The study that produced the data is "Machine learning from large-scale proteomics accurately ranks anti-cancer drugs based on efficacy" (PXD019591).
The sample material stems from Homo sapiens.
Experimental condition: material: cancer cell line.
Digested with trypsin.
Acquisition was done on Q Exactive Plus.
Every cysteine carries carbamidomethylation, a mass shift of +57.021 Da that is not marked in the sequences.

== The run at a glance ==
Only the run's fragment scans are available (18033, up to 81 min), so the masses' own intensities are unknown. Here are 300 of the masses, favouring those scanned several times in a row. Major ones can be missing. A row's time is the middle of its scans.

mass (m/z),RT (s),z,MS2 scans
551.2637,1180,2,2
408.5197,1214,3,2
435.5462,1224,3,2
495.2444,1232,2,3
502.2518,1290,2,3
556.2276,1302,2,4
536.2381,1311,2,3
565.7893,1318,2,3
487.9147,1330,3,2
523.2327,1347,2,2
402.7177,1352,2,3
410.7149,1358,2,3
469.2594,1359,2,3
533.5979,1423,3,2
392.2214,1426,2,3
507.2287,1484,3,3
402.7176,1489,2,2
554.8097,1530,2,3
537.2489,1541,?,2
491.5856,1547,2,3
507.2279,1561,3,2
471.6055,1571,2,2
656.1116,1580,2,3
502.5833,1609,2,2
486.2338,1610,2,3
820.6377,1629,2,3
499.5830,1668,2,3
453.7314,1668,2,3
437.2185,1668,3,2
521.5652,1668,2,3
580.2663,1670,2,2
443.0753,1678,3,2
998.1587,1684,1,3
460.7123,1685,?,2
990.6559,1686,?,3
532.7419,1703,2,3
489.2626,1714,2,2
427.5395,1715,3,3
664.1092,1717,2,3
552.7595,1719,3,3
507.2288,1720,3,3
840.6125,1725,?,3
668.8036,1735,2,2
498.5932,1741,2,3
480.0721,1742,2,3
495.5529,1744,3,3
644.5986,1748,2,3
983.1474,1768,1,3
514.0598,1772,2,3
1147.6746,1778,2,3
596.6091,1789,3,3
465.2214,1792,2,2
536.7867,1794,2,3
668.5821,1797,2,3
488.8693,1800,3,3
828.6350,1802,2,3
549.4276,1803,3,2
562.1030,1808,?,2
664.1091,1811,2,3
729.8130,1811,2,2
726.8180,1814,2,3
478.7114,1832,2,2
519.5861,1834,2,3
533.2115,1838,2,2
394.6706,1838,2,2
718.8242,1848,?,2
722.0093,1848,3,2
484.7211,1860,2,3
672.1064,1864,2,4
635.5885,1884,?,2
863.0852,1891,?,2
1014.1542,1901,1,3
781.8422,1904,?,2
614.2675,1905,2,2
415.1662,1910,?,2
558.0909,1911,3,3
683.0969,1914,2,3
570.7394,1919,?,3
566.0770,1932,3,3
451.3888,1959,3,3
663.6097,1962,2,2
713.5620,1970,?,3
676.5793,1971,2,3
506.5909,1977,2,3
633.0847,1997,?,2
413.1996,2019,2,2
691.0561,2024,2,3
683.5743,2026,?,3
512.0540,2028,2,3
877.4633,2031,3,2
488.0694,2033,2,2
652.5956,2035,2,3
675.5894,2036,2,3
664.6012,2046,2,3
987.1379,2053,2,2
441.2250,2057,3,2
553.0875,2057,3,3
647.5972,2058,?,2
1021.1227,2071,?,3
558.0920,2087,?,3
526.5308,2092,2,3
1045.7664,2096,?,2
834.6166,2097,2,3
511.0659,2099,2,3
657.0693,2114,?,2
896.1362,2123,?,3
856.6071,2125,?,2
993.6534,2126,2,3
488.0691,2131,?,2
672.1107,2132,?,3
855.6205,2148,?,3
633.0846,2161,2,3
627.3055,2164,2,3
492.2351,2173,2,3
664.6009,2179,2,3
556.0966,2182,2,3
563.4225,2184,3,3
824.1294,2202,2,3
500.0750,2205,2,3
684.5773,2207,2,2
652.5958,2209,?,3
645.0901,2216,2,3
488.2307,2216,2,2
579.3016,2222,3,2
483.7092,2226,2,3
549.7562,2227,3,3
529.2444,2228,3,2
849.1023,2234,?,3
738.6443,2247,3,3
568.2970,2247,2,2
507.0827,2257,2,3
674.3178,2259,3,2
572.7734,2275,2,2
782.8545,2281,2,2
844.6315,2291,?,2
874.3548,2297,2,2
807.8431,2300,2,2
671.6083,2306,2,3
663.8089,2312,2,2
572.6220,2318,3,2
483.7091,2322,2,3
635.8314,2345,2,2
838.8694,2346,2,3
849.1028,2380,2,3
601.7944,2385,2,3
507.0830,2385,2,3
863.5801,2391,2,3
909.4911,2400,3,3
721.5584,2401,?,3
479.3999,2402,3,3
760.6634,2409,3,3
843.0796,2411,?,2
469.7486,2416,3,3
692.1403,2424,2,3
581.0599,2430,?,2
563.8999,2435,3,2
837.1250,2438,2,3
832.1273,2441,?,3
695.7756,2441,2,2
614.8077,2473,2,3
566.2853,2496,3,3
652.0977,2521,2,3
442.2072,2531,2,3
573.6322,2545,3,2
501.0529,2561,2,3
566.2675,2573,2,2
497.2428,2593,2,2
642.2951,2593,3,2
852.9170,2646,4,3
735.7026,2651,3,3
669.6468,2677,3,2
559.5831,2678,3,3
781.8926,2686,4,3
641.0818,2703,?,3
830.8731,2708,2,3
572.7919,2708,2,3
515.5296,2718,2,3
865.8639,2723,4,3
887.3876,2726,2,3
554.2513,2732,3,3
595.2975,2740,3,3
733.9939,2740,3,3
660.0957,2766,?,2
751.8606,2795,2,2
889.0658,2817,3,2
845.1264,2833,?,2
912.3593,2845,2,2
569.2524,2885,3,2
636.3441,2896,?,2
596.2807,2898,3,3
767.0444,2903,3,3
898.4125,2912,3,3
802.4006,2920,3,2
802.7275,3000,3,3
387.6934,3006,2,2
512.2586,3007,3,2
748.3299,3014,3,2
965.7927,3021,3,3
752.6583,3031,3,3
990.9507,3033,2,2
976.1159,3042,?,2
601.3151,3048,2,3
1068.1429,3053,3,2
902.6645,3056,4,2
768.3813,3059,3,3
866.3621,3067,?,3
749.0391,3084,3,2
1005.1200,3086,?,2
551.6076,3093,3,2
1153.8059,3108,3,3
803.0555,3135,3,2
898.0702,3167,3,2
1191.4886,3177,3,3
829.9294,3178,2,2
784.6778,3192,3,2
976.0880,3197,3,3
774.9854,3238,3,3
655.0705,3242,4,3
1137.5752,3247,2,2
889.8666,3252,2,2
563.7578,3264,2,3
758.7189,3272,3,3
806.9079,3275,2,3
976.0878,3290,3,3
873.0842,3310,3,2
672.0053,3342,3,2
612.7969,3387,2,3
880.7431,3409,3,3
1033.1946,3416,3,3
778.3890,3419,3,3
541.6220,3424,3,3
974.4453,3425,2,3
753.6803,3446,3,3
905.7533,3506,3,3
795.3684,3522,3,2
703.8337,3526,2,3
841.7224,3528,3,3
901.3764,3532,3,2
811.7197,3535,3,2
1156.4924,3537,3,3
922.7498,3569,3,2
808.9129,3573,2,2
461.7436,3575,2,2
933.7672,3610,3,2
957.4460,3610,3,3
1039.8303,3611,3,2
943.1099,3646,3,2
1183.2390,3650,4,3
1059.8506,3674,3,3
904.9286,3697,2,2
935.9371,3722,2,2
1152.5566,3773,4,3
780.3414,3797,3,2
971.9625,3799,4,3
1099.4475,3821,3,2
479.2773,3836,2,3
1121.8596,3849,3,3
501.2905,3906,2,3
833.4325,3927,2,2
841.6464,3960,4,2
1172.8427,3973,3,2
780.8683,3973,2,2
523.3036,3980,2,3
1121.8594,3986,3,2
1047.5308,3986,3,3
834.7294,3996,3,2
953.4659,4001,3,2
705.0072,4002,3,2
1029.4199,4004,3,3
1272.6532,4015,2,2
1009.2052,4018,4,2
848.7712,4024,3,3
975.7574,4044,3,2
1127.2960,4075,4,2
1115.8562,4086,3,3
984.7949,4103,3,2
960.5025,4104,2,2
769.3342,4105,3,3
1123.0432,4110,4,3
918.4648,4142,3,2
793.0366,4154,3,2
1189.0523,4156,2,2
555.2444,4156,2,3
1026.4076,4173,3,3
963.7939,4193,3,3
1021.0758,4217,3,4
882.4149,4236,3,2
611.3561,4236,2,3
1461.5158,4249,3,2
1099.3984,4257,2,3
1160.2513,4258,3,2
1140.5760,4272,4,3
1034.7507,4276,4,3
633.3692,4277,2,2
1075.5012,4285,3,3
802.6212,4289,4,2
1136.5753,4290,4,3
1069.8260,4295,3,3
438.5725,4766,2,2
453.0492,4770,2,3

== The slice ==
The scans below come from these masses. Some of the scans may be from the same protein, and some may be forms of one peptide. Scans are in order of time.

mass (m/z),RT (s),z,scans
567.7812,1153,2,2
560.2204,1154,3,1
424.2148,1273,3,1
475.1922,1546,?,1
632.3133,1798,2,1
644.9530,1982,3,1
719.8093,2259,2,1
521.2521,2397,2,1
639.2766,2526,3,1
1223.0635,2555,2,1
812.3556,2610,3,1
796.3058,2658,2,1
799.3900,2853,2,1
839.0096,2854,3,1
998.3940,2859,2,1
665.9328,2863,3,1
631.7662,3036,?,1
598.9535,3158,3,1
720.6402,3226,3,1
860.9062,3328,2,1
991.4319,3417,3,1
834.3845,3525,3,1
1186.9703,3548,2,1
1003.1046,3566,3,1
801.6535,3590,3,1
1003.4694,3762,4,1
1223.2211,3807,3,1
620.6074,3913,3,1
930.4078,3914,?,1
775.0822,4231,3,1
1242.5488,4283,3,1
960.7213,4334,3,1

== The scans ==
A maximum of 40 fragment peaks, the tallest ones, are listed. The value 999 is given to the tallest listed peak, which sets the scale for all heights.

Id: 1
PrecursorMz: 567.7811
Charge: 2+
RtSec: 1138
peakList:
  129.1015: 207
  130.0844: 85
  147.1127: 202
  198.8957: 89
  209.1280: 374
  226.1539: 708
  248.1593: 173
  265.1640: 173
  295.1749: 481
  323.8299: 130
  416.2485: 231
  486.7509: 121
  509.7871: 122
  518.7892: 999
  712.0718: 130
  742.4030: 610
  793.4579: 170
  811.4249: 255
Leading candidate: KPS(ph)PAASPATK
Confidence in the match: 98%
From: MICAL-like protein 1 (MICALL1, Q8N3F8)
Annotated peaks: 129.1015 y1-H2O, 130.0844 y1-NH3, 147.1127 y1, 209.1280 b2-NH3, 226.1539 b2, 248.1593 y2, 295.1749 b3-H3PO4, 416.2485 y4, 518.7892 prec-H3PO4(2+), 742.4030 y8, 811.4249 y9-H3PO4

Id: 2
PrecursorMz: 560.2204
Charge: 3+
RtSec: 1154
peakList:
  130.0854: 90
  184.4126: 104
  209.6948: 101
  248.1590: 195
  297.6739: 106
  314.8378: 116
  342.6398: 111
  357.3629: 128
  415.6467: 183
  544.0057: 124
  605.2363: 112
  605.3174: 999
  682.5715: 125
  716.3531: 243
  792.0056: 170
Leading candidate: ASS(ph)HSS(ph)QTQGGGSVTK
Confidence in the match: 10%
Other possibilities: ASSHS(ph)S(ph)QTQGGGSVTK, 10%; AS(ph)SHSS(ph)QTQGGGSVTK, 10%; ASS(ph)HS(ph)SQTQGGGSVTK, 10%
From: Prelamin-A/C (LMNA, P02545), if the peptide is right
Annotated peaks for the leading candidate: 130.0854 y1-NH3, 248.1590 y2, 605.3174 y7, 716.3531 y8-NH3

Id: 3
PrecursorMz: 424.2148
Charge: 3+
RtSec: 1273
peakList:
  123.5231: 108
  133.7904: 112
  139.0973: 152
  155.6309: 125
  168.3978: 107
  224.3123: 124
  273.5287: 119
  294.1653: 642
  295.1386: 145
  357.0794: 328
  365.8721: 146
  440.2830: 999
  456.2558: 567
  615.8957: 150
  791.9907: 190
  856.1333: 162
Leading candidate: RHPTGTT(ph)PPVK
Confidence in the match: 40%
Other possibilities: RHPTGT(ph)TPPVK, 10%; RHPT(ph)GTTPPVK, 10%
From: Paired amphipathic helix protein Sin3a (SIN3A, Q96ST3), if the peptide is right
Annotated peaks for the leading candidate: 294.1653 b2, 440.2830 y4

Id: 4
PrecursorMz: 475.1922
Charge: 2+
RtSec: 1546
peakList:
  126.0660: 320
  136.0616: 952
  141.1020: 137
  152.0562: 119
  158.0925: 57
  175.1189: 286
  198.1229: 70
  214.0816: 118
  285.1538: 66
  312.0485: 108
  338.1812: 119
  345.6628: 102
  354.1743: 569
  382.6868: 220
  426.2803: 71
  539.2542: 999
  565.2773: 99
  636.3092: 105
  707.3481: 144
Leading candidate: SGS(ph)VSNYR
Confidence in the match: 98%
From: 5'-AMP-activated protein kinase catalytic subunit alpha-1 (PRKAA1, Q13131)
Annotated peaks: 158.0925 y1-NH3, 175.1189 y1, 214.0816 b3-H3PO4, 338.1812 y2, 354.1743 y6-H3PO4(2+), 382.6868 y7-H3PO4(2+), 539.2542 y4, 707.3481 y6-H3PO4

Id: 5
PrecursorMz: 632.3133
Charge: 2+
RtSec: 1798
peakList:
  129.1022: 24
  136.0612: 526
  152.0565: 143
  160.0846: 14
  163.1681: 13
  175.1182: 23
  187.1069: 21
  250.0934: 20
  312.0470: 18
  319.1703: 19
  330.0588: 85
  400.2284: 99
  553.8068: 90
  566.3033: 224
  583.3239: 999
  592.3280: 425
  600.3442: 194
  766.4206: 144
Leading candidate: SVGRPS(ph)PLASGR
Confidence in the match: 90%
From: USP6 N-terminal-like protein (USP6NL, Q92738)
Annotated peaks: 175.1182 y1, 187.1069 b2, 319.1703 y3, 400.2284 b4, 566.3033 b6-H3PO4, 583.3239 prec-H3PO4(2+), 600.3442 y6, 766.4206 y8-H3PO4

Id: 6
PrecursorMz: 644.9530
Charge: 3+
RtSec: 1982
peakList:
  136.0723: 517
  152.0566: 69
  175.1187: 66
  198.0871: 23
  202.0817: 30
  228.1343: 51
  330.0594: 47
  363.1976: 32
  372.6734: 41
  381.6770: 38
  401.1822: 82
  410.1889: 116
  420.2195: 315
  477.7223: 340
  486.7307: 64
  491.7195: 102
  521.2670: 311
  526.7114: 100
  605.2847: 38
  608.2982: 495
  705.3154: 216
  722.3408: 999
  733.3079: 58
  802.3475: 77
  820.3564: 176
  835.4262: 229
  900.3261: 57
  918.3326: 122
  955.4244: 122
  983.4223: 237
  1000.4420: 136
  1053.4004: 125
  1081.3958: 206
Leading candidate: QS(ph)LTHGSSGYINSTGSTR
Confidence in the match: 30%
Other possibilities: QSLTHGS(ph)SGYINSTGSTR, 25%; QSLT(ph)HGSSGYINSTGSTR, 15%; QSLTHGSS(ph)GYINSTGSTR, 15%
From: Collagen alpha-1(XVII) chain (COL17A1, Q9UMD9)
Annotated peaks for the leading candidate: 175.1187 y1, 198.0871 b2-H3PO4, 202.0817 NS internal, 228.1343 IN internal, 363.1976 y3, 420.2195 y4, 521.2670 y5, 608.2982 y6, 705.3154 y7-NH3, 722.3408 y7, 835.4262 y8, 918.3326 b9-NH3, 1000.4420 b10-H3PO4, 1081.3958 b10-NH3

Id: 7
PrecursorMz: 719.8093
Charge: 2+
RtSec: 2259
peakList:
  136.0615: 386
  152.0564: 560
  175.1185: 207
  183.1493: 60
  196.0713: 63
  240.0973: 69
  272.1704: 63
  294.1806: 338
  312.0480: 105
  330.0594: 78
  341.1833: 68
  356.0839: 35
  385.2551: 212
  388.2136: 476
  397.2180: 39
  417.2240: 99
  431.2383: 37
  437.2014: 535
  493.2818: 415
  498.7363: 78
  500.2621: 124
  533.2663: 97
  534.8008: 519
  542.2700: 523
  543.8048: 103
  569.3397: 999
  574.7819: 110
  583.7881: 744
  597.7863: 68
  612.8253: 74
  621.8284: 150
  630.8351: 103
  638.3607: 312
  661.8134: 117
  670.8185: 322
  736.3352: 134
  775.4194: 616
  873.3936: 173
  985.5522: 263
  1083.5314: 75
Leading candidate: SST(ph)PLHS(ph)PSPIR
Confidence in the match: 65%
Other possibilities: S(ph)STPLHS(ph)PSPIR, 15%; SS(ph)TPLHS(ph)PSPIR, 15%
From: BAG family molecular chaperone regulator 3 (BAG3, O95817)
Annotated peaks for the leading candidate: 175.1185 y1, 356.0839 b3, 385.2551 y3, 388.2136 y7-H3PO4(2+), 437.2014 y7(2+), 493.2818 y9-H3PO4(2+), 533.2663 y9-H2O(2+), 542.2700 y9(2+), 569.3397 y5, 583.7881 y10-H3PO4(2+), 638.3607 y6-H3PO4, 670.8185 prec-H3PO4(2+), 736.3352 y6, 775.4194 y7-H3PO4, 873.3936 y7, 985.5522 y9-H3PO4, 1083.5314 y9

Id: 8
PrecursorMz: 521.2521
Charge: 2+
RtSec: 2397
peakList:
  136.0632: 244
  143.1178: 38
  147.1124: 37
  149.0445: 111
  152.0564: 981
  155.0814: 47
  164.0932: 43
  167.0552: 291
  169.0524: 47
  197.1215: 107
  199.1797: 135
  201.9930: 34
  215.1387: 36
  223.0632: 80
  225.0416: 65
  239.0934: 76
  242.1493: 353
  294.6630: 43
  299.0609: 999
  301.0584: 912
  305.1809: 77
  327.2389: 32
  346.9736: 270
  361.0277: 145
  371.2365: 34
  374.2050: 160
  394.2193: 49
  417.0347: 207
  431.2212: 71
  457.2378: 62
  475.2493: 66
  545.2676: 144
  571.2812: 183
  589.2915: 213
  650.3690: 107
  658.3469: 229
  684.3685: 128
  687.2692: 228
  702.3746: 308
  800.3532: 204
Leading candidate: AGLLNTS(ph)GTK
Confidence in the match: 85%
Other possibilities: AGLLNT(ph)SGTK, 5%; AGLLNTSGT(ph)K, 5%
From: Protein VAC14 homolog (VAC14, Q08AM6)
Annotated peaks for the leading candidate: 147.1124 y1, 242.1493 b3, 305.1809 y3, 374.2050 y4-H3PO4, 475.2493 y5-H3PO4, 589.2915 y6-H3PO4, 687.2692 y6, 702.3746 y7-H3PO4, 800.3532 y7

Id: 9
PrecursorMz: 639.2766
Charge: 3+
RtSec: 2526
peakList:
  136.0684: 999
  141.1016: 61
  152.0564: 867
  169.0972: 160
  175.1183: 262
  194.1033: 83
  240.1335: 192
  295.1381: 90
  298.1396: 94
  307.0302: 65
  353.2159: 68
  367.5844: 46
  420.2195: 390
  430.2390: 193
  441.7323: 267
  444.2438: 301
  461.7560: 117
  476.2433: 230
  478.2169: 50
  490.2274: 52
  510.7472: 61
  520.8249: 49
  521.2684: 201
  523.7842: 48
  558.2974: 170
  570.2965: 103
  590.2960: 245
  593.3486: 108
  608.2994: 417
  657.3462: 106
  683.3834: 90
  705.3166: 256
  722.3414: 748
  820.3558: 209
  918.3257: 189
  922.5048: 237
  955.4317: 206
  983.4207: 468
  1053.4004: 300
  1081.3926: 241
Leading candidate: (pyro)-QS(ph)LTHGSSGYINSTGSTR
Confidence in the match: 35%
Other possibilities: (pyro)-QSLT(ph)HGSSGYINSTGSTR, 25%; (pyro)-QSLTHGS(ph)SGYINSTGSTR, 20%; (pyro)-QSLTHGSS(ph)GYINSTGSTR, 5%
From: Collagen alpha-1(XVII) chain (COL17A1, Q9UMD9)
Annotated peaks for the leading candidate: 175.1183 y1, 295.1381 b6-H3PO4(2+), 420.2195 y4, 521.2684 y5, 590.2960 y6-H2O, 608.2994 y6, 705.3166 y7-NH3, 722.3414 y7, 820.3558 b9-H3PO4, 918.3257 b9, 983.4207 b10-H3PO4, 1053.4004 a10, 1081.3926 b10

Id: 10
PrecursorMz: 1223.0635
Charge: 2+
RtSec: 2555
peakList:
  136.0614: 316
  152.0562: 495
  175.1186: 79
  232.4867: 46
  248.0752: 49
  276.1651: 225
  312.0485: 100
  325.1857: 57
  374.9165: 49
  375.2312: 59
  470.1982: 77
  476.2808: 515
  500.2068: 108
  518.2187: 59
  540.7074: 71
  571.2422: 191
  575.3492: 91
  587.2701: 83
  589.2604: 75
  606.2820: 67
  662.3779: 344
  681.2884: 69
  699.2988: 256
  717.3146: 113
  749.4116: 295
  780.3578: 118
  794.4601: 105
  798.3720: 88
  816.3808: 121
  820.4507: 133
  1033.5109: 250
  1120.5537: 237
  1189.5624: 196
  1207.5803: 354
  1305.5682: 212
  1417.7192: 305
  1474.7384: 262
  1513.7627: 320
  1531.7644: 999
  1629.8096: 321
Leading candidate: ASASGSGAQVGGPISSGSS(ph)ASSVTVTR
Confidence in the match: 60%
Other possibilities: ASASGSGAQVGGPISSGS(ph)SASSVTVTR, 35%
From: Prelamin-A/C (LMNA, P02545)
Annotated peaks for the leading candidate: 175.1186 y1, 276.1651 y2, 325.1857 GGPI internal, 375.2312 y3, 476.2808 y4, 500.2068 b7-H2O, 518.2187 b7, 571.2422 b8-H2O, 575.3492 y5, 589.2604 b8, 662.3779 y6, 699.2988 b9-H2O, 717.3146 b9, 749.4116 y7, 798.3720 b10-H2O, 816.3808 b10, 820.4507 y8, 1120.5537 y12-H3PO4, 1207.5803 y13-H3PO4, 1305.5682 y13, 1417.7192 y15-H3PO4, 1474.7384 y16-H3PO4, 1531.7644 y17-H3PO4

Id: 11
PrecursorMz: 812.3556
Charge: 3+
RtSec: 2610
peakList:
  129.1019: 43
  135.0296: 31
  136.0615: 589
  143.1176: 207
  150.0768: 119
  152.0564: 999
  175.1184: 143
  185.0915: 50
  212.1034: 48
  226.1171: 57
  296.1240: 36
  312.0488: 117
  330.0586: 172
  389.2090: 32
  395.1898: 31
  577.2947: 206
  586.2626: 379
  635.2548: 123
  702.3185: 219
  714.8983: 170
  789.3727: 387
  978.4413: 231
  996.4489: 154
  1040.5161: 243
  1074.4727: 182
Leading candidate: GLPNGPTHAFSSPSES(ph)PDSTVDR
Confidence in the match: 75%
Other possibilities: GLPNGPTHAFSSPS(ph)ESPDSTVDR, 15%
From: Ankyrin repeat domain-containing protein 50 (ANKRD50, Q9ULJ7)
Annotated peaks for the leading candidate: 143.1176 a2, 175.1184 y1, 389.2090 y3, 395.1898 y7(2+), 577.2947 y5, 586.2626 y11-H3PO4(2+), 635.2548 y11(2+), 789.3727 y7, 978.4413 y19-H3PO4(2+), 1074.4727 y10-H3PO4

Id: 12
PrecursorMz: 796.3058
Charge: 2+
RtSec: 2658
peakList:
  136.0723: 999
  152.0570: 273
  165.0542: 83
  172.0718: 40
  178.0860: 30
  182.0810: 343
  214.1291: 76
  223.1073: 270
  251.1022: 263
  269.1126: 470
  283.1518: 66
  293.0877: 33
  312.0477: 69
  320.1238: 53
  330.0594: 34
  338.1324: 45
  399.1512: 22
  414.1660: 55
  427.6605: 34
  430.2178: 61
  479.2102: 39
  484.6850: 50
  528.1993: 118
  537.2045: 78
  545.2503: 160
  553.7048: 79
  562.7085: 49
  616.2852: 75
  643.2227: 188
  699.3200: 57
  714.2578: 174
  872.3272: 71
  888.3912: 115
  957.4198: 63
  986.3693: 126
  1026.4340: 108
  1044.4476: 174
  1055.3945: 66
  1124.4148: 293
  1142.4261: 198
Leading candidate: RGS(ph)FDATGNSSYSY
Confidence in the match: 99%
From: Desmoplakin (DSP, P15924)
Annotated peaks: 172.0718 GN internal, 182.0810 y1, 214.1291 b2, 251.1022 y2-H2O, 269.1126 y2, 283.1518 b3-H3PO4, 320.1238 SSY-H2O internal, 338.1324 SSY internal, 399.1512 b7-H2O(2+), 414.1660 y3-H2O, 427.6605 b8-H2O(2+), 430.2178 b4-H3PO4, 484.6850 b9-H2O(2+), 528.1993 b4, 537.2045 b10(2+), 545.2503 b5-H3PO4, 616.2852 b6-H3PO4, 643.2227 b5, 714.2578 b6, 872.3272 b8, 888.3912 b9-H3PO4, 986.3693 b9, 1055.3945 b10-H2O, 1142.4261 b11-H2O

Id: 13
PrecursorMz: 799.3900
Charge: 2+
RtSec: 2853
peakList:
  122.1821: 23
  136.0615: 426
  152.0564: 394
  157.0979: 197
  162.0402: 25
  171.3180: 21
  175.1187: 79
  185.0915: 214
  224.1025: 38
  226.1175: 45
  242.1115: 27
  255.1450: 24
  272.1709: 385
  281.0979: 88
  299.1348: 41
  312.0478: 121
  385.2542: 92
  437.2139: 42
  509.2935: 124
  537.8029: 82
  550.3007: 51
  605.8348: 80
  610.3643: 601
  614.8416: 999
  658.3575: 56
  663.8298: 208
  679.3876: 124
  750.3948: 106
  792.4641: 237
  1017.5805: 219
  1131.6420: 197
Leading candidate: SPSPGGPQLS(ph)PQLPR
Confidence in the match: 99%
From: Nck-associated protein 5-like (NCKAP5L, Q9HCH0)
Annotated peaks: 157.0979 a2, 175.1187 y1, 185.0915 b2, 224.1025 SPG-H2O internal, 226.1175 PQ internal, 242.1115 SPG internal, 255.1450 y2-NH3, 272.1709 y2, 299.1348 SPGG internal, 385.2542 y3, 437.2139 y7-NH3(2+), 509.2935 y9-H3PO4(2+), 537.8029 y10-H3PO4(2+), 550.3007 PGGPQL internal, 610.3643 y5, 614.8416 y12-H3PO4(2+), 658.3575 y13-H3PO4(2+), 663.8298 y12(2+), 679.3876 y6-H3PO4, 750.3948 prec-H3PO4(2+), 792.4641 y7-H3PO4, 1017.5805 y9-H3PO4

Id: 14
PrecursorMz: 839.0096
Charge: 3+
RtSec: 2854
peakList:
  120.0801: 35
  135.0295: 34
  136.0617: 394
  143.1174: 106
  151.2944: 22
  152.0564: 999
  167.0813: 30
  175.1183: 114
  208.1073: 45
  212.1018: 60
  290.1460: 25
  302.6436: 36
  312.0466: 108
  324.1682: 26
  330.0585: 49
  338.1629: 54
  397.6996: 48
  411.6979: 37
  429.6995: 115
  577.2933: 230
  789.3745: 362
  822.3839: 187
Leading candidate: none found

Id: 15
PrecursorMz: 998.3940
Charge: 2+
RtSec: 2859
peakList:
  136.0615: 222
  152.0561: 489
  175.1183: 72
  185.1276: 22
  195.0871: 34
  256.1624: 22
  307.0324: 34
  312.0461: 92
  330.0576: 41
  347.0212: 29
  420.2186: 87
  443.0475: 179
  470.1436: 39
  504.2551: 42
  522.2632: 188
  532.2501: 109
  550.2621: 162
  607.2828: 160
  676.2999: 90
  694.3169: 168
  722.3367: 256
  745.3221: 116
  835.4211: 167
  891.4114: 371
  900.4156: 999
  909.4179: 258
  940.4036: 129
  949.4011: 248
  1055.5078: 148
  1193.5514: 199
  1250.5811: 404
Leading candidate: (pyro)-QSLTHGS(ph)S(ph)GYINSTGSTR
Confidence in the match: 85%
From: Collagen alpha-1(XVII) chain (COL17A1, Q9UMD9)
Annotated peaks: 175.1183 y1, 420.2186 y4, 522.2632 a5, 532.2501 b5-H2O, 550.2621 b5, 607.2828 b6, 676.2999 b7-H3PO4, 722.3367 y7, 835.4211 y8, 949.4011 prec-H3PO4(2+), 1055.5078 y10

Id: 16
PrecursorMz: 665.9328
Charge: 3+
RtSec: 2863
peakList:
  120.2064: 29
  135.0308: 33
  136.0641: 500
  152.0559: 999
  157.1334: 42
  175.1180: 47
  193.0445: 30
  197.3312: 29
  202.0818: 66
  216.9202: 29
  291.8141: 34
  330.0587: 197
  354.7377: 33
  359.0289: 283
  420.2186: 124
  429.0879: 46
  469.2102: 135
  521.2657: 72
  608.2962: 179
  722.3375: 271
Leading candidate: (pyro)-QS(ph)LTHGSS(ph)GYINSTGSTR
Confidence in the match: 15%
Other possibilities: (pyro)-QSLTHGS(ph)S(ph)GYINSTGSTR, 10%; (pyro)-QS(ph)LTHGS(ph)SGYINSTGSTR, 10%; (pyro)-QSLTHGS(ph)SGY(ph)INSTGSTR, 10%
From: Collagen alpha-1(XVII) chain (COL17A1, Q9UMD9), if the peptide is right
Annotated peaks for the leading candidate: 175.1180 y1, 420.2186 y4, 521.2657 y5, 608.2962 y6, 722.3375 y7

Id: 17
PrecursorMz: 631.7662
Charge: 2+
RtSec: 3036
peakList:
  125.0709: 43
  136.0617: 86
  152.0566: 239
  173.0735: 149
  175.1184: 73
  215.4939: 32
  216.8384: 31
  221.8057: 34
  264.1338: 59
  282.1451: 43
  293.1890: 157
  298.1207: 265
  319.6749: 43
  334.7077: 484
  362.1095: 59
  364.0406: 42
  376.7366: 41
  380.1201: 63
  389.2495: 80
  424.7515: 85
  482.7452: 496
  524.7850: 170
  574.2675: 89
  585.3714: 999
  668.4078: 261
Leading candidate: S(ph)MPTT(ph)PVLTR
Confidence in the match: 95%
From: FERM domain-containing protein 4B (FRMD4B, Q9Y2L6)
Annotated peaks: 175.1184 y1, 293.1890 y5(2+), 298.1207 b3-H3PO4, 334.7077 y6-H3PO4(2+), 362.1095 PTT(ph)-H2O internal, 380.1201 PTT(ph) internal, 389.2495 y3, 482.7452 y8(2+), 585.3714 y5, 668.4078 y6-H3PO4

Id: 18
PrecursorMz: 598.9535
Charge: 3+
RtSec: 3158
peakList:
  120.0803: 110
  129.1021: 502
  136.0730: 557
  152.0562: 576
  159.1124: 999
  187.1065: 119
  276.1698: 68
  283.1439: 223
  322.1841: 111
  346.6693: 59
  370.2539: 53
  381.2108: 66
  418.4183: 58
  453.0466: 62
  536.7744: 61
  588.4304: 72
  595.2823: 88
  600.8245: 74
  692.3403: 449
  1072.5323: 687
Leading candidate: SVYFKPSLT(ph)PSGEFR
Confidence in the match: 50%
Other possibilities: SVYFKPS(ph)LTPSGEFR, 40%
From: Nuclear pore complex protein Nup153 (NUP153, P49790)
Annotated peaks for the leading candidate: 120.0803 imm(F), 136.0730 imm(Y), 159.1124 a2, 187.1065 b2, 276.1698 FK internal, 322.1841 y2, 346.6693 y6(2+), 536.7744 y10-H3PO4(2+), 595.2823 y5, 600.8245 y11-H3PO4(2+), 692.3403 y6, 1072.5323 y10-H3PO4

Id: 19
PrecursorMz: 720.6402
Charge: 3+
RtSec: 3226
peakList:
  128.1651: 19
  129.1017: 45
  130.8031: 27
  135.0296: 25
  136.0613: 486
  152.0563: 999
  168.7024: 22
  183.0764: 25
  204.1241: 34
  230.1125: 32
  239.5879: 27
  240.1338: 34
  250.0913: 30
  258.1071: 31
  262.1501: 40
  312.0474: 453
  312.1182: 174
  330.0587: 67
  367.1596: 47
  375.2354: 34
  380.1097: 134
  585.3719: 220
Leading candidate: (pyro)-QAEMGTQEKS(ph)PGTS(ph)PLLSR
Confidence in the match: 60%
Other possibilities: (pyro)-QAEMGTQEKSPGT(ph)S(ph)PLLSR, 10%; (pyro)-QAEMGT(ph)QEKSPGTS(ph)PLLSR, 10%; (pyro)-QAEMGTQEKS(ph)PGT(ph)SPLLSR, 10%
From: La-related protein 6 (LARP6, Q9BRS8)
Annotated peaks for the leading candidate: 183.0764 b2, 262.1501 y2, 312.1182 b3, 375.2354 y3, 585.3719 y5

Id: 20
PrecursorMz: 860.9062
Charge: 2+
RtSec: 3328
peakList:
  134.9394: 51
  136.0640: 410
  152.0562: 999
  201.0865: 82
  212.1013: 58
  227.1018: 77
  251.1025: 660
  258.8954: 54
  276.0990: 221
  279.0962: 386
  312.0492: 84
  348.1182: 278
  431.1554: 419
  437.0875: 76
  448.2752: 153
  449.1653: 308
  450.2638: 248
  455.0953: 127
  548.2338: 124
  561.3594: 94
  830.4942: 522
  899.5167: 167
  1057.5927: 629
Leading candidate: DYSTVSAS(ph)PTALSTLK
Confidence in the match: 90%
From: Rho guanine nucleotide exchange factor 5 (ARHGEF5, Q12774)
Annotated peaks: 251.1025 a2, 279.0962 b2, 348.1182 b3-H2O, 448.2752 y4, 449.1653 b4-H2O, 450.2638 y9-H3PO4(2+), 548.2338 b5-H2O, 561.3594 y5, 830.4942 y8, 899.5167 y9-H3PO4, 1057.5927 y11-H3PO4

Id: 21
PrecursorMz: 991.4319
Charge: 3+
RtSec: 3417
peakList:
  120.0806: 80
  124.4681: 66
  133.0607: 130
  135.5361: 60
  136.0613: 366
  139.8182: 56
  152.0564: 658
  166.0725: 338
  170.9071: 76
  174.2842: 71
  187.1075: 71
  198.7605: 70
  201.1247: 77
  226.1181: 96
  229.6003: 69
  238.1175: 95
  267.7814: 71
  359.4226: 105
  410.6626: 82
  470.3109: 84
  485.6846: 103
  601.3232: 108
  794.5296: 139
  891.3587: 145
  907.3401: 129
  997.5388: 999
Leading candidate: RLLSPAGSSGAPAS(ph)PACSSPPSSEFM(ox)DVN
Confidence in the match: 25%
Other possibilities: RLLSPAGSSGAPASPACSS(ph)PPSSEFM(ox)DVN, 20%
From: Ubiquitin carboxyl-terminal hydrolase 11 (USP11, P51784), if the peptide is right
Annotated peaks for the leading candidate: 120.0806 imm(F), 133.0607 y1, 226.1181 PAG internal, 470.3109 b4, 997.5388 b11

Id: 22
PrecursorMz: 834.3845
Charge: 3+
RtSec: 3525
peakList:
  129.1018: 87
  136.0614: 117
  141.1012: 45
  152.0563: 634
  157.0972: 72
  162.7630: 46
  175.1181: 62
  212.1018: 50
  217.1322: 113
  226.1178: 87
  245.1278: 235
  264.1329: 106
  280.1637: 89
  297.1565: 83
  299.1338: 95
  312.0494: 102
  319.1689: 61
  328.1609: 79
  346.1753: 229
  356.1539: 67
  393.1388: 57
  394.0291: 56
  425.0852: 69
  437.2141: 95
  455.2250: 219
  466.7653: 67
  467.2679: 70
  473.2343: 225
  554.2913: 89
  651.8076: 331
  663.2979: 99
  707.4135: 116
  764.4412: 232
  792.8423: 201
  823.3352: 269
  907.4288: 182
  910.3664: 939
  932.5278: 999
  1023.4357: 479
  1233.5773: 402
Leading candidate: GVSASAVPFTPSS(ph)PLLSCSQEGSR
Confidence in the match: 85%
From: ARF GTPase-activating protein GIT1 (GIT1, Q9Y2X7)
Annotated peaks: 129.1018 a2, 157.0972 b2, 175.1181 y1, 226.1178 b3-H2O, 245.1278 y2-NH3, 297.1565 b4-H2O, 319.1689 y3, 346.1753 PFT internal, 455.2250 b6-H2O, 473.2343 b6, 554.2913 b7-H2O, 651.8076 y12-H3PO4(2+), 663.2979 y6, 792.8423 y14(2+), 823.3352 y7, 910.3664 y8, 1023.4357 y9, 1233.5773 y11

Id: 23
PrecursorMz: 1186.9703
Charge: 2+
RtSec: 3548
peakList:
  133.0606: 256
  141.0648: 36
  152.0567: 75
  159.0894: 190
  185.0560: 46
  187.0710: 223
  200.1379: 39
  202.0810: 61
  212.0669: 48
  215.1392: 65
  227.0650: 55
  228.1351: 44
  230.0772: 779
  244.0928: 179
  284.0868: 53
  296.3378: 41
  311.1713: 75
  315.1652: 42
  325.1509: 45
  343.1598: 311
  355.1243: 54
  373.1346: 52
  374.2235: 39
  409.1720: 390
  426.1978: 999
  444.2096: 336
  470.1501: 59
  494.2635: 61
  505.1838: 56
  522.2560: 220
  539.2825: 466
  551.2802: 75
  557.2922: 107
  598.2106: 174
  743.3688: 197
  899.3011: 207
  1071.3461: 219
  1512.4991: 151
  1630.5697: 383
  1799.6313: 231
Leading candidate: DNLTLWTSENQGDEGDAGEGEN + a sodium ion in place of a proton (+21.982 Da) (site open)
Confidence in the match: 90%
From: 14-3-3 protein beta/alpha (YWHAB, P31946)
Annotated peaks: 133.0606 y1, 159.0894 imm(W), 187.0710 EG internal, 200.1379 NL-CO internal, 202.0810 a2, 212.0669 b2-H2O, 215.1392 LT internal, 228.1351 NL internal, 230.0772 b2, 244.0928 EN internal, 284.0868 y2, 315.1652 a3, 325.1509 b3-H2O, 343.1598 b3, 373.1346 EGDA internal, 426.1978 b4-H2O, 444.2096 b4, 470.1501 y4, 539.2825 b5-H2O, 557.2922 b5, 598.2106 y6, 743.3688 b6, 899.3011 y9, 1071.3461 y11, 1512.4991 y15-NH3, 1630.5697 y16, 1799.6313 y17-NH3

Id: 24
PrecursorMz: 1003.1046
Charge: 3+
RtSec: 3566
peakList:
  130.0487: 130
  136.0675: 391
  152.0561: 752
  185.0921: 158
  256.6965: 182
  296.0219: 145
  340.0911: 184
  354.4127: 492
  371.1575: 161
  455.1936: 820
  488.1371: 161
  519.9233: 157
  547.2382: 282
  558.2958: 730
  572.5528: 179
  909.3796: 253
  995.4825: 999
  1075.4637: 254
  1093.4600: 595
Leading candidate: TISIDENM(ox)EPSPTGDFYPSPSS(ph)PAAGSR as its M+1 isotope
Confidence in the match: 50%
Other possibilities: TISIDENM(ox)EPSPTGDFYPSPS(ph)SPAAGSR as its M+1 isotope, 10%
From: Nuclear factor 1 B-type (NFIB, O00712), if the peptide is right
Annotated peaks for the leading candidate: 185.0921 PS internal, 371.1575 PTGD internal, 455.1936 y9(2+), 547.2382 y11(2+), 558.2958 y6, 909.3796 y9, 995.4825 y11-H3PO4, 1075.4637 y11-H2O, 1093.4600 y11

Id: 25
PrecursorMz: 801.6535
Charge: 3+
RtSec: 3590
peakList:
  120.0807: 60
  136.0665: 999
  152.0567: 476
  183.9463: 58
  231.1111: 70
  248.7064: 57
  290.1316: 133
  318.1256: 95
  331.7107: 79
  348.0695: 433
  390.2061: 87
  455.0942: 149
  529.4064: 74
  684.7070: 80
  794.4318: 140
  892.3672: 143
Leading candidate: MWVAVASAYSY(ph)SDDEEETNR
Confidence in the match: 20%
Other possibilities: MWVAVASAYSYS(ph)DDEEETNR, 15%; MWVAVASAYS(ph)YSDDEEETNR, 10%; MWVAVASAY(ph)SYSDDEEETNR, 10%
From: DENN domain-containing protein 4C (DENND4C, Q5VZ89), if the peptide is right
Annotated peaks for the leading candidate: 290.1316 a2, 318.1256 b2, 390.2061 y3, 892.3672 y7

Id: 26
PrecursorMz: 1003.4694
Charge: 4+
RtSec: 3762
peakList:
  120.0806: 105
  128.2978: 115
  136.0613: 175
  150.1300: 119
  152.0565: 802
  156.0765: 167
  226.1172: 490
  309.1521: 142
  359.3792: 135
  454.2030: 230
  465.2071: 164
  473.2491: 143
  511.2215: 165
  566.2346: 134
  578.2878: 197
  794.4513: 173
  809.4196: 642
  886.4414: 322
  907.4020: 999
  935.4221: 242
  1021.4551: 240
Leading candidate: (pyro)-QQPQLPRPPTTGGSEGAGAAPCPPNPANSWVPGLS(ph)PGGSR
Confidence in the match: 60%
From: NHS-like protein 3 (NHSL3, Q9P206), if the peptide is right
Annotated peaks: 226.1172 QP internal, 309.1521 a3, 454.2030 y9(2+), 465.2071 b4, 473.2491 y5, 566.2346 PCPPN internal, 578.2878 b5, 809.4196 y9-H3PO4, 886.4414 y18-H3PO4(2+), 907.4020 y9, 935.4221 y18(2+)

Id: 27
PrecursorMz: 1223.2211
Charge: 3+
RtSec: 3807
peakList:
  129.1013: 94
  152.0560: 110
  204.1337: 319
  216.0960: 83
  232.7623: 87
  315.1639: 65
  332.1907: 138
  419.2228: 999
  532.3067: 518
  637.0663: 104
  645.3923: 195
Leading candidate: KFQDLSEGSSISQLSFAEDIS(ph)ADEDDQILSQGK
Confidence in the match: 10%
Other possibilities: KFQDLSEGSSIS(ph)QLSFAEDISADEDDQILSQGK, 10%; KFQDLSEGSSISQLS(ph)FAEDISADEDDQILSQGK, 10%; KFQDLS(ph)EGSSISQLSFAEDISADEDDQILSQGK, 10%
From: Ribosomal RNA processing protein 1 homolog B (RRP1B, Q14684), if the peptide is right
Annotated peaks for the leading candidate: 129.1013 y1-H2O, 204.1337 y2, 216.0960 SQ internal, 315.1639 y3-NH3, 332.1907 y3, 419.2228 y4, 532.3067 y5, 645.3923 y6

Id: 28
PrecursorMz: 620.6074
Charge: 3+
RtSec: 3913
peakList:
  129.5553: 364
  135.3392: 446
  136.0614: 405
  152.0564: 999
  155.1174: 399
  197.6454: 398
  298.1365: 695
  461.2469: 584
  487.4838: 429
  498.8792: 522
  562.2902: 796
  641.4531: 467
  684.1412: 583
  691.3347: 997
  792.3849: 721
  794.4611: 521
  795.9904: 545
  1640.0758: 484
Leading candidate: S(ph)LDEIAMDLTETGTQR
Confidence in the match: 90%
From: FERM domain-containing protein 4B (FRMD4B, Q9Y2L6)
Annotated peaks: 298.1365 b3-H3PO4, 461.2469 y4, 562.2902 y5, 691.3347 y6, 792.3849 y7

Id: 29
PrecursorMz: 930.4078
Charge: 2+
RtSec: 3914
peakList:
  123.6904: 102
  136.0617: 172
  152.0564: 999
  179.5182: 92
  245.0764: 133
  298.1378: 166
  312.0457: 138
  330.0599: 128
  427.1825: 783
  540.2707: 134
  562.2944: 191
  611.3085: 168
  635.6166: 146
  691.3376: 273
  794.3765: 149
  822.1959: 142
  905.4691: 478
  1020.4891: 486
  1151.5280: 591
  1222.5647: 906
Leading candidate: S(ph)LDEIAMDLTETGTQR
Confidence in the match: 99%
From: FERM domain-containing protein 4B (FRMD4B, Q9Y2L6)
Annotated peaks: 245.0764 DE internal, 298.1378 b3-H3PO4, 427.1825 b4-H3PO4, 540.2707 b5-H3PO4, 562.2944 y5, 611.3085 b6-H3PO4, 691.3376 y6, 905.4691 y8, 1020.4891 y9, 1151.5280 y10, 1222.5647 y11

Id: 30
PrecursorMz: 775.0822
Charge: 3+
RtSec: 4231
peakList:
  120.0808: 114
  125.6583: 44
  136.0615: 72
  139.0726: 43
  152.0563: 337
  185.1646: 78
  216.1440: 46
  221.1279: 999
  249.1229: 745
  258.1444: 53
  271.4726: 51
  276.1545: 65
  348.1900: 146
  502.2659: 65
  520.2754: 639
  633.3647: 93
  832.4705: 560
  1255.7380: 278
Leading candidate: TFVLTPELS(ph)PGKLQVLPFEK
Confidence in the match: 90%
From: Mdm2-binding protein (MTBP, Q96DY7)
Annotated peaks: 120.0808 imm(F), 221.1279 a2, 249.1229 b2, 258.1444 y2-H2O, 276.1545 y2, 348.1900 b3, 502.2659 y4-H2O, 520.2754 y4, 633.3647 y5, 832.4705 y15-H3PO4(2+), 1255.7380 y11

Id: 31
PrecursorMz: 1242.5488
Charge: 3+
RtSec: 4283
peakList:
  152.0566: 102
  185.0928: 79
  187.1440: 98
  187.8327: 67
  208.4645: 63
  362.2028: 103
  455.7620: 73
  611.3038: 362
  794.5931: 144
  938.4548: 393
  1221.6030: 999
Leading candidate: TLDSDIS(ph)CPLLESDLAYSDDDVPSVYENGLSQK
Confidence in the match: 10%
Other possibilities: TLDS(ph)DISCPLLESDLAYSDDDVPSVYENGLSQK, 10%; TLDSDISCPLLESDLAY(ph)SDDDVPSVYENGLSQK, 10%; TLDSDISCPLLESDLAYS(ph)DDDVPSVYENGLSQK, 10%
From: ATPase family AAA domain-containing protein 2 (ATAD2, Q6PL18), if the peptide is right
Annotated peaks for the leading candidate: 185.0928 PS internal, 187.1440 a2, 362.2028 y3, 611.3038 y11(2+), 938.4548 y8, 1221.6030 y11

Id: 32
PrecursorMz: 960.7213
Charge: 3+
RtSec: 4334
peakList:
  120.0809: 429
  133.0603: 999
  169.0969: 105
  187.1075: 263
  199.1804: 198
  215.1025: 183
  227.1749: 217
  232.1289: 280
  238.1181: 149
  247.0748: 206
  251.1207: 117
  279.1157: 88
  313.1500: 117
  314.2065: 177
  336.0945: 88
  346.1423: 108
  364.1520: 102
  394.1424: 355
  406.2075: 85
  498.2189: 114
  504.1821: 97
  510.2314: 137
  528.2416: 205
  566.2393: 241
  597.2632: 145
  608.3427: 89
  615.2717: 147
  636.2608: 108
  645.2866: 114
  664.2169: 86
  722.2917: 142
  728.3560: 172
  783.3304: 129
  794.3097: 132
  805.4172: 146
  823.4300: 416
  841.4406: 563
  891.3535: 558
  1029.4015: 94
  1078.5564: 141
Leading candidate: LLSPAGSSGAPAS(ph)PACSS(ph)PPSSEFMDVN
Confidence in the match: 20%
Other possibilities: LLSPAGSSGAPAS(ph)PACSSPPSS(ph)EFMDVN, 5%; LLSPAGSSGAPASPACSS(ph)PPSS(ph)EFMDVN, 5%; LLSPAGSSGAPAS(ph)PACSSPPS(ph)SEFMDVN, 5%
From: Ubiquitin carboxyl-terminal hydrolase 11 (USP11, P51784), if the peptide is right
Annotated peaks for the leading candidate: 120.0809 imm(F), 133.0603 y1, 169.0969 PA internal, 199.1804 a2, 215.1025 y2-NH3, 227.1749 b2, 232.1289 y2, 247.0748 MD internal, 251.1207 FM-CO internal, 279.1157 FM internal, 313.1500 SPAG internal, 314.2065 b3, 336.0945 PAS(ph) internal, 346.1423 MDV internal, 364.1520 SEF internal, 394.1424 FMD internal, 498.2189 PPSSE internal, 504.1821 PAS(ph)PA internal, 608.3427 b7-H2O, 645.2866 PPSSEF internal, 664.2169 PAS(ph)PAC internal, 823.4300 b10-H2O, 841.4406 b10, 1078.5564 b13-H3PO4

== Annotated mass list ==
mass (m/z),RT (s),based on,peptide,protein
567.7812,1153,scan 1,KPS(ph)PAASPATK,MICALL1
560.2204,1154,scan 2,ASS(ph)HSS(ph)QTQGGGSVTK (only a guess),"LMNA, if the peptide is right"
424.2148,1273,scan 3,RHPTGTT(ph)PPVK (only a guess),"SIN3A, if the peptide is right"
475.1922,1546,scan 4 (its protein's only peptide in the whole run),SGS(ph)VSNYR,PRKAA1 (rests on one peptide)
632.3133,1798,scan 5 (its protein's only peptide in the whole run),SVGRPS(ph)PLASGR,USP6NL (rests on one peptide)
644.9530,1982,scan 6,QS(ph)LTHGSSGYINSTGSTR (site uncertain),COL17A1
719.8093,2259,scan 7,SST(ph)PLHS(ph)PSPIR (site uncertain),BAG3
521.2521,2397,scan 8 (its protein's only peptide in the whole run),AGLLNTS(ph)GTK (site uncertain),VAC14 (rests on one peptide)
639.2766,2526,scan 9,(pyro)-QS(ph)LTHGSSGYINSTGSTR (site uncertain),COL17A1
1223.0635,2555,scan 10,ASASGSGAQVGGPISSGSS(ph)ASSVTVTR (site uncertain),LMNA
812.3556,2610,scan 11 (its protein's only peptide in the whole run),GLPNGPTHAFSSPSES(ph)PDSTVDR (site uncertain),ANKRD50 (rests on one peptide)
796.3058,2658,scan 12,RGS(ph)FDATGNSSYSY,DSP
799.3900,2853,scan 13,SPSPGGPQLS(ph)PQLPR,NCKAP5L
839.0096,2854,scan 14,unlabelled,-
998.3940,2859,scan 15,(pyro)-QSLTHGS(ph)S(ph)GYINSTGSTR,COL17A1
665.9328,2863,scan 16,(pyro)-QS(ph)LTHGSS(ph)GYINSTGSTR (only a guess),"COL17A1, if the peptide is right"
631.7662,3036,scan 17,S(ph)MPTT(ph)PVLTR,FRMD4B
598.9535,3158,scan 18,SVYFKPSLT(ph)PSGEFR (site uncertain),NUP153
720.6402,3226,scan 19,(pyro)-QAEMGTQEKS(ph)PGTS(ph)PLLSR (site uncertain),LARP6
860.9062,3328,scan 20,DYSTVSAS(ph)PTALSTLK,ARHGEF5
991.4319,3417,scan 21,RLLSPAGSSGAPAS(ph)PACSSPPSSEFM(ox)DVN (only a guess),"USP11, if the peptide is right"
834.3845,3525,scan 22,GVSASAVPFTPSS(ph)PLLSCSQEGSR,GIT1
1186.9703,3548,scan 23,"DNLTLWTSENQGDEGDAGEGEN and a sodium ion in place of a proton (+21.982 Da), position not fixed by the fragments",YWHAB
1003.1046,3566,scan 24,TISIDENM(ox)EPSPTGDFYPSPSS(ph)PAAGSR as its M+1 isotope (only a guess),"NFIB, if the peptide is right"
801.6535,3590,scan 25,MWVAVASAYSY(ph)SDDEEETNR (only a guess),"DENND4C, if the peptide is right"
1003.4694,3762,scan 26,(pyro)-QQPQLPRPPTTGGSEGAGAAPCPPNPANSWVPGLS(ph)PGGSR (uncertain),"NHSL3, if the peptide is right"
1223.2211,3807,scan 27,KFQDLSEGSSISQLSFAEDIS(ph)ADEDDQILSQGK (only a guess),"RRP1B, if the peptide is right"
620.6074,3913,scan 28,S(ph)LDEIAMDLTETGTQR,FRMD4B
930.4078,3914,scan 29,S(ph)LDEIAMDLTETGTQR,FRMD4B
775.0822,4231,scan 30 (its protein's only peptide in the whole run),TFVLTPELS(ph)PGKLQVLPFEK,MTBP (rests on one peptide)
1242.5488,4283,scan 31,TLDSDIS(ph)CPLLESDLAYSDDDVPSVYENGLSQK (only a guess),"ATAD2, if the peptide is right"
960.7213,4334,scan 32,LLSPAGSSGAPAS(ph)PACSS(ph)PPSSEFMDVN (only a guess),"USP11, if the peptide is right"

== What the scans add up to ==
- Scans 17, 28 and 29: 2 peptides of FERM domain-containing protein 4B (FRMD4B, Q9Y2L6). These scans cover residues 372-387 and 662-671 of its 1034 residues.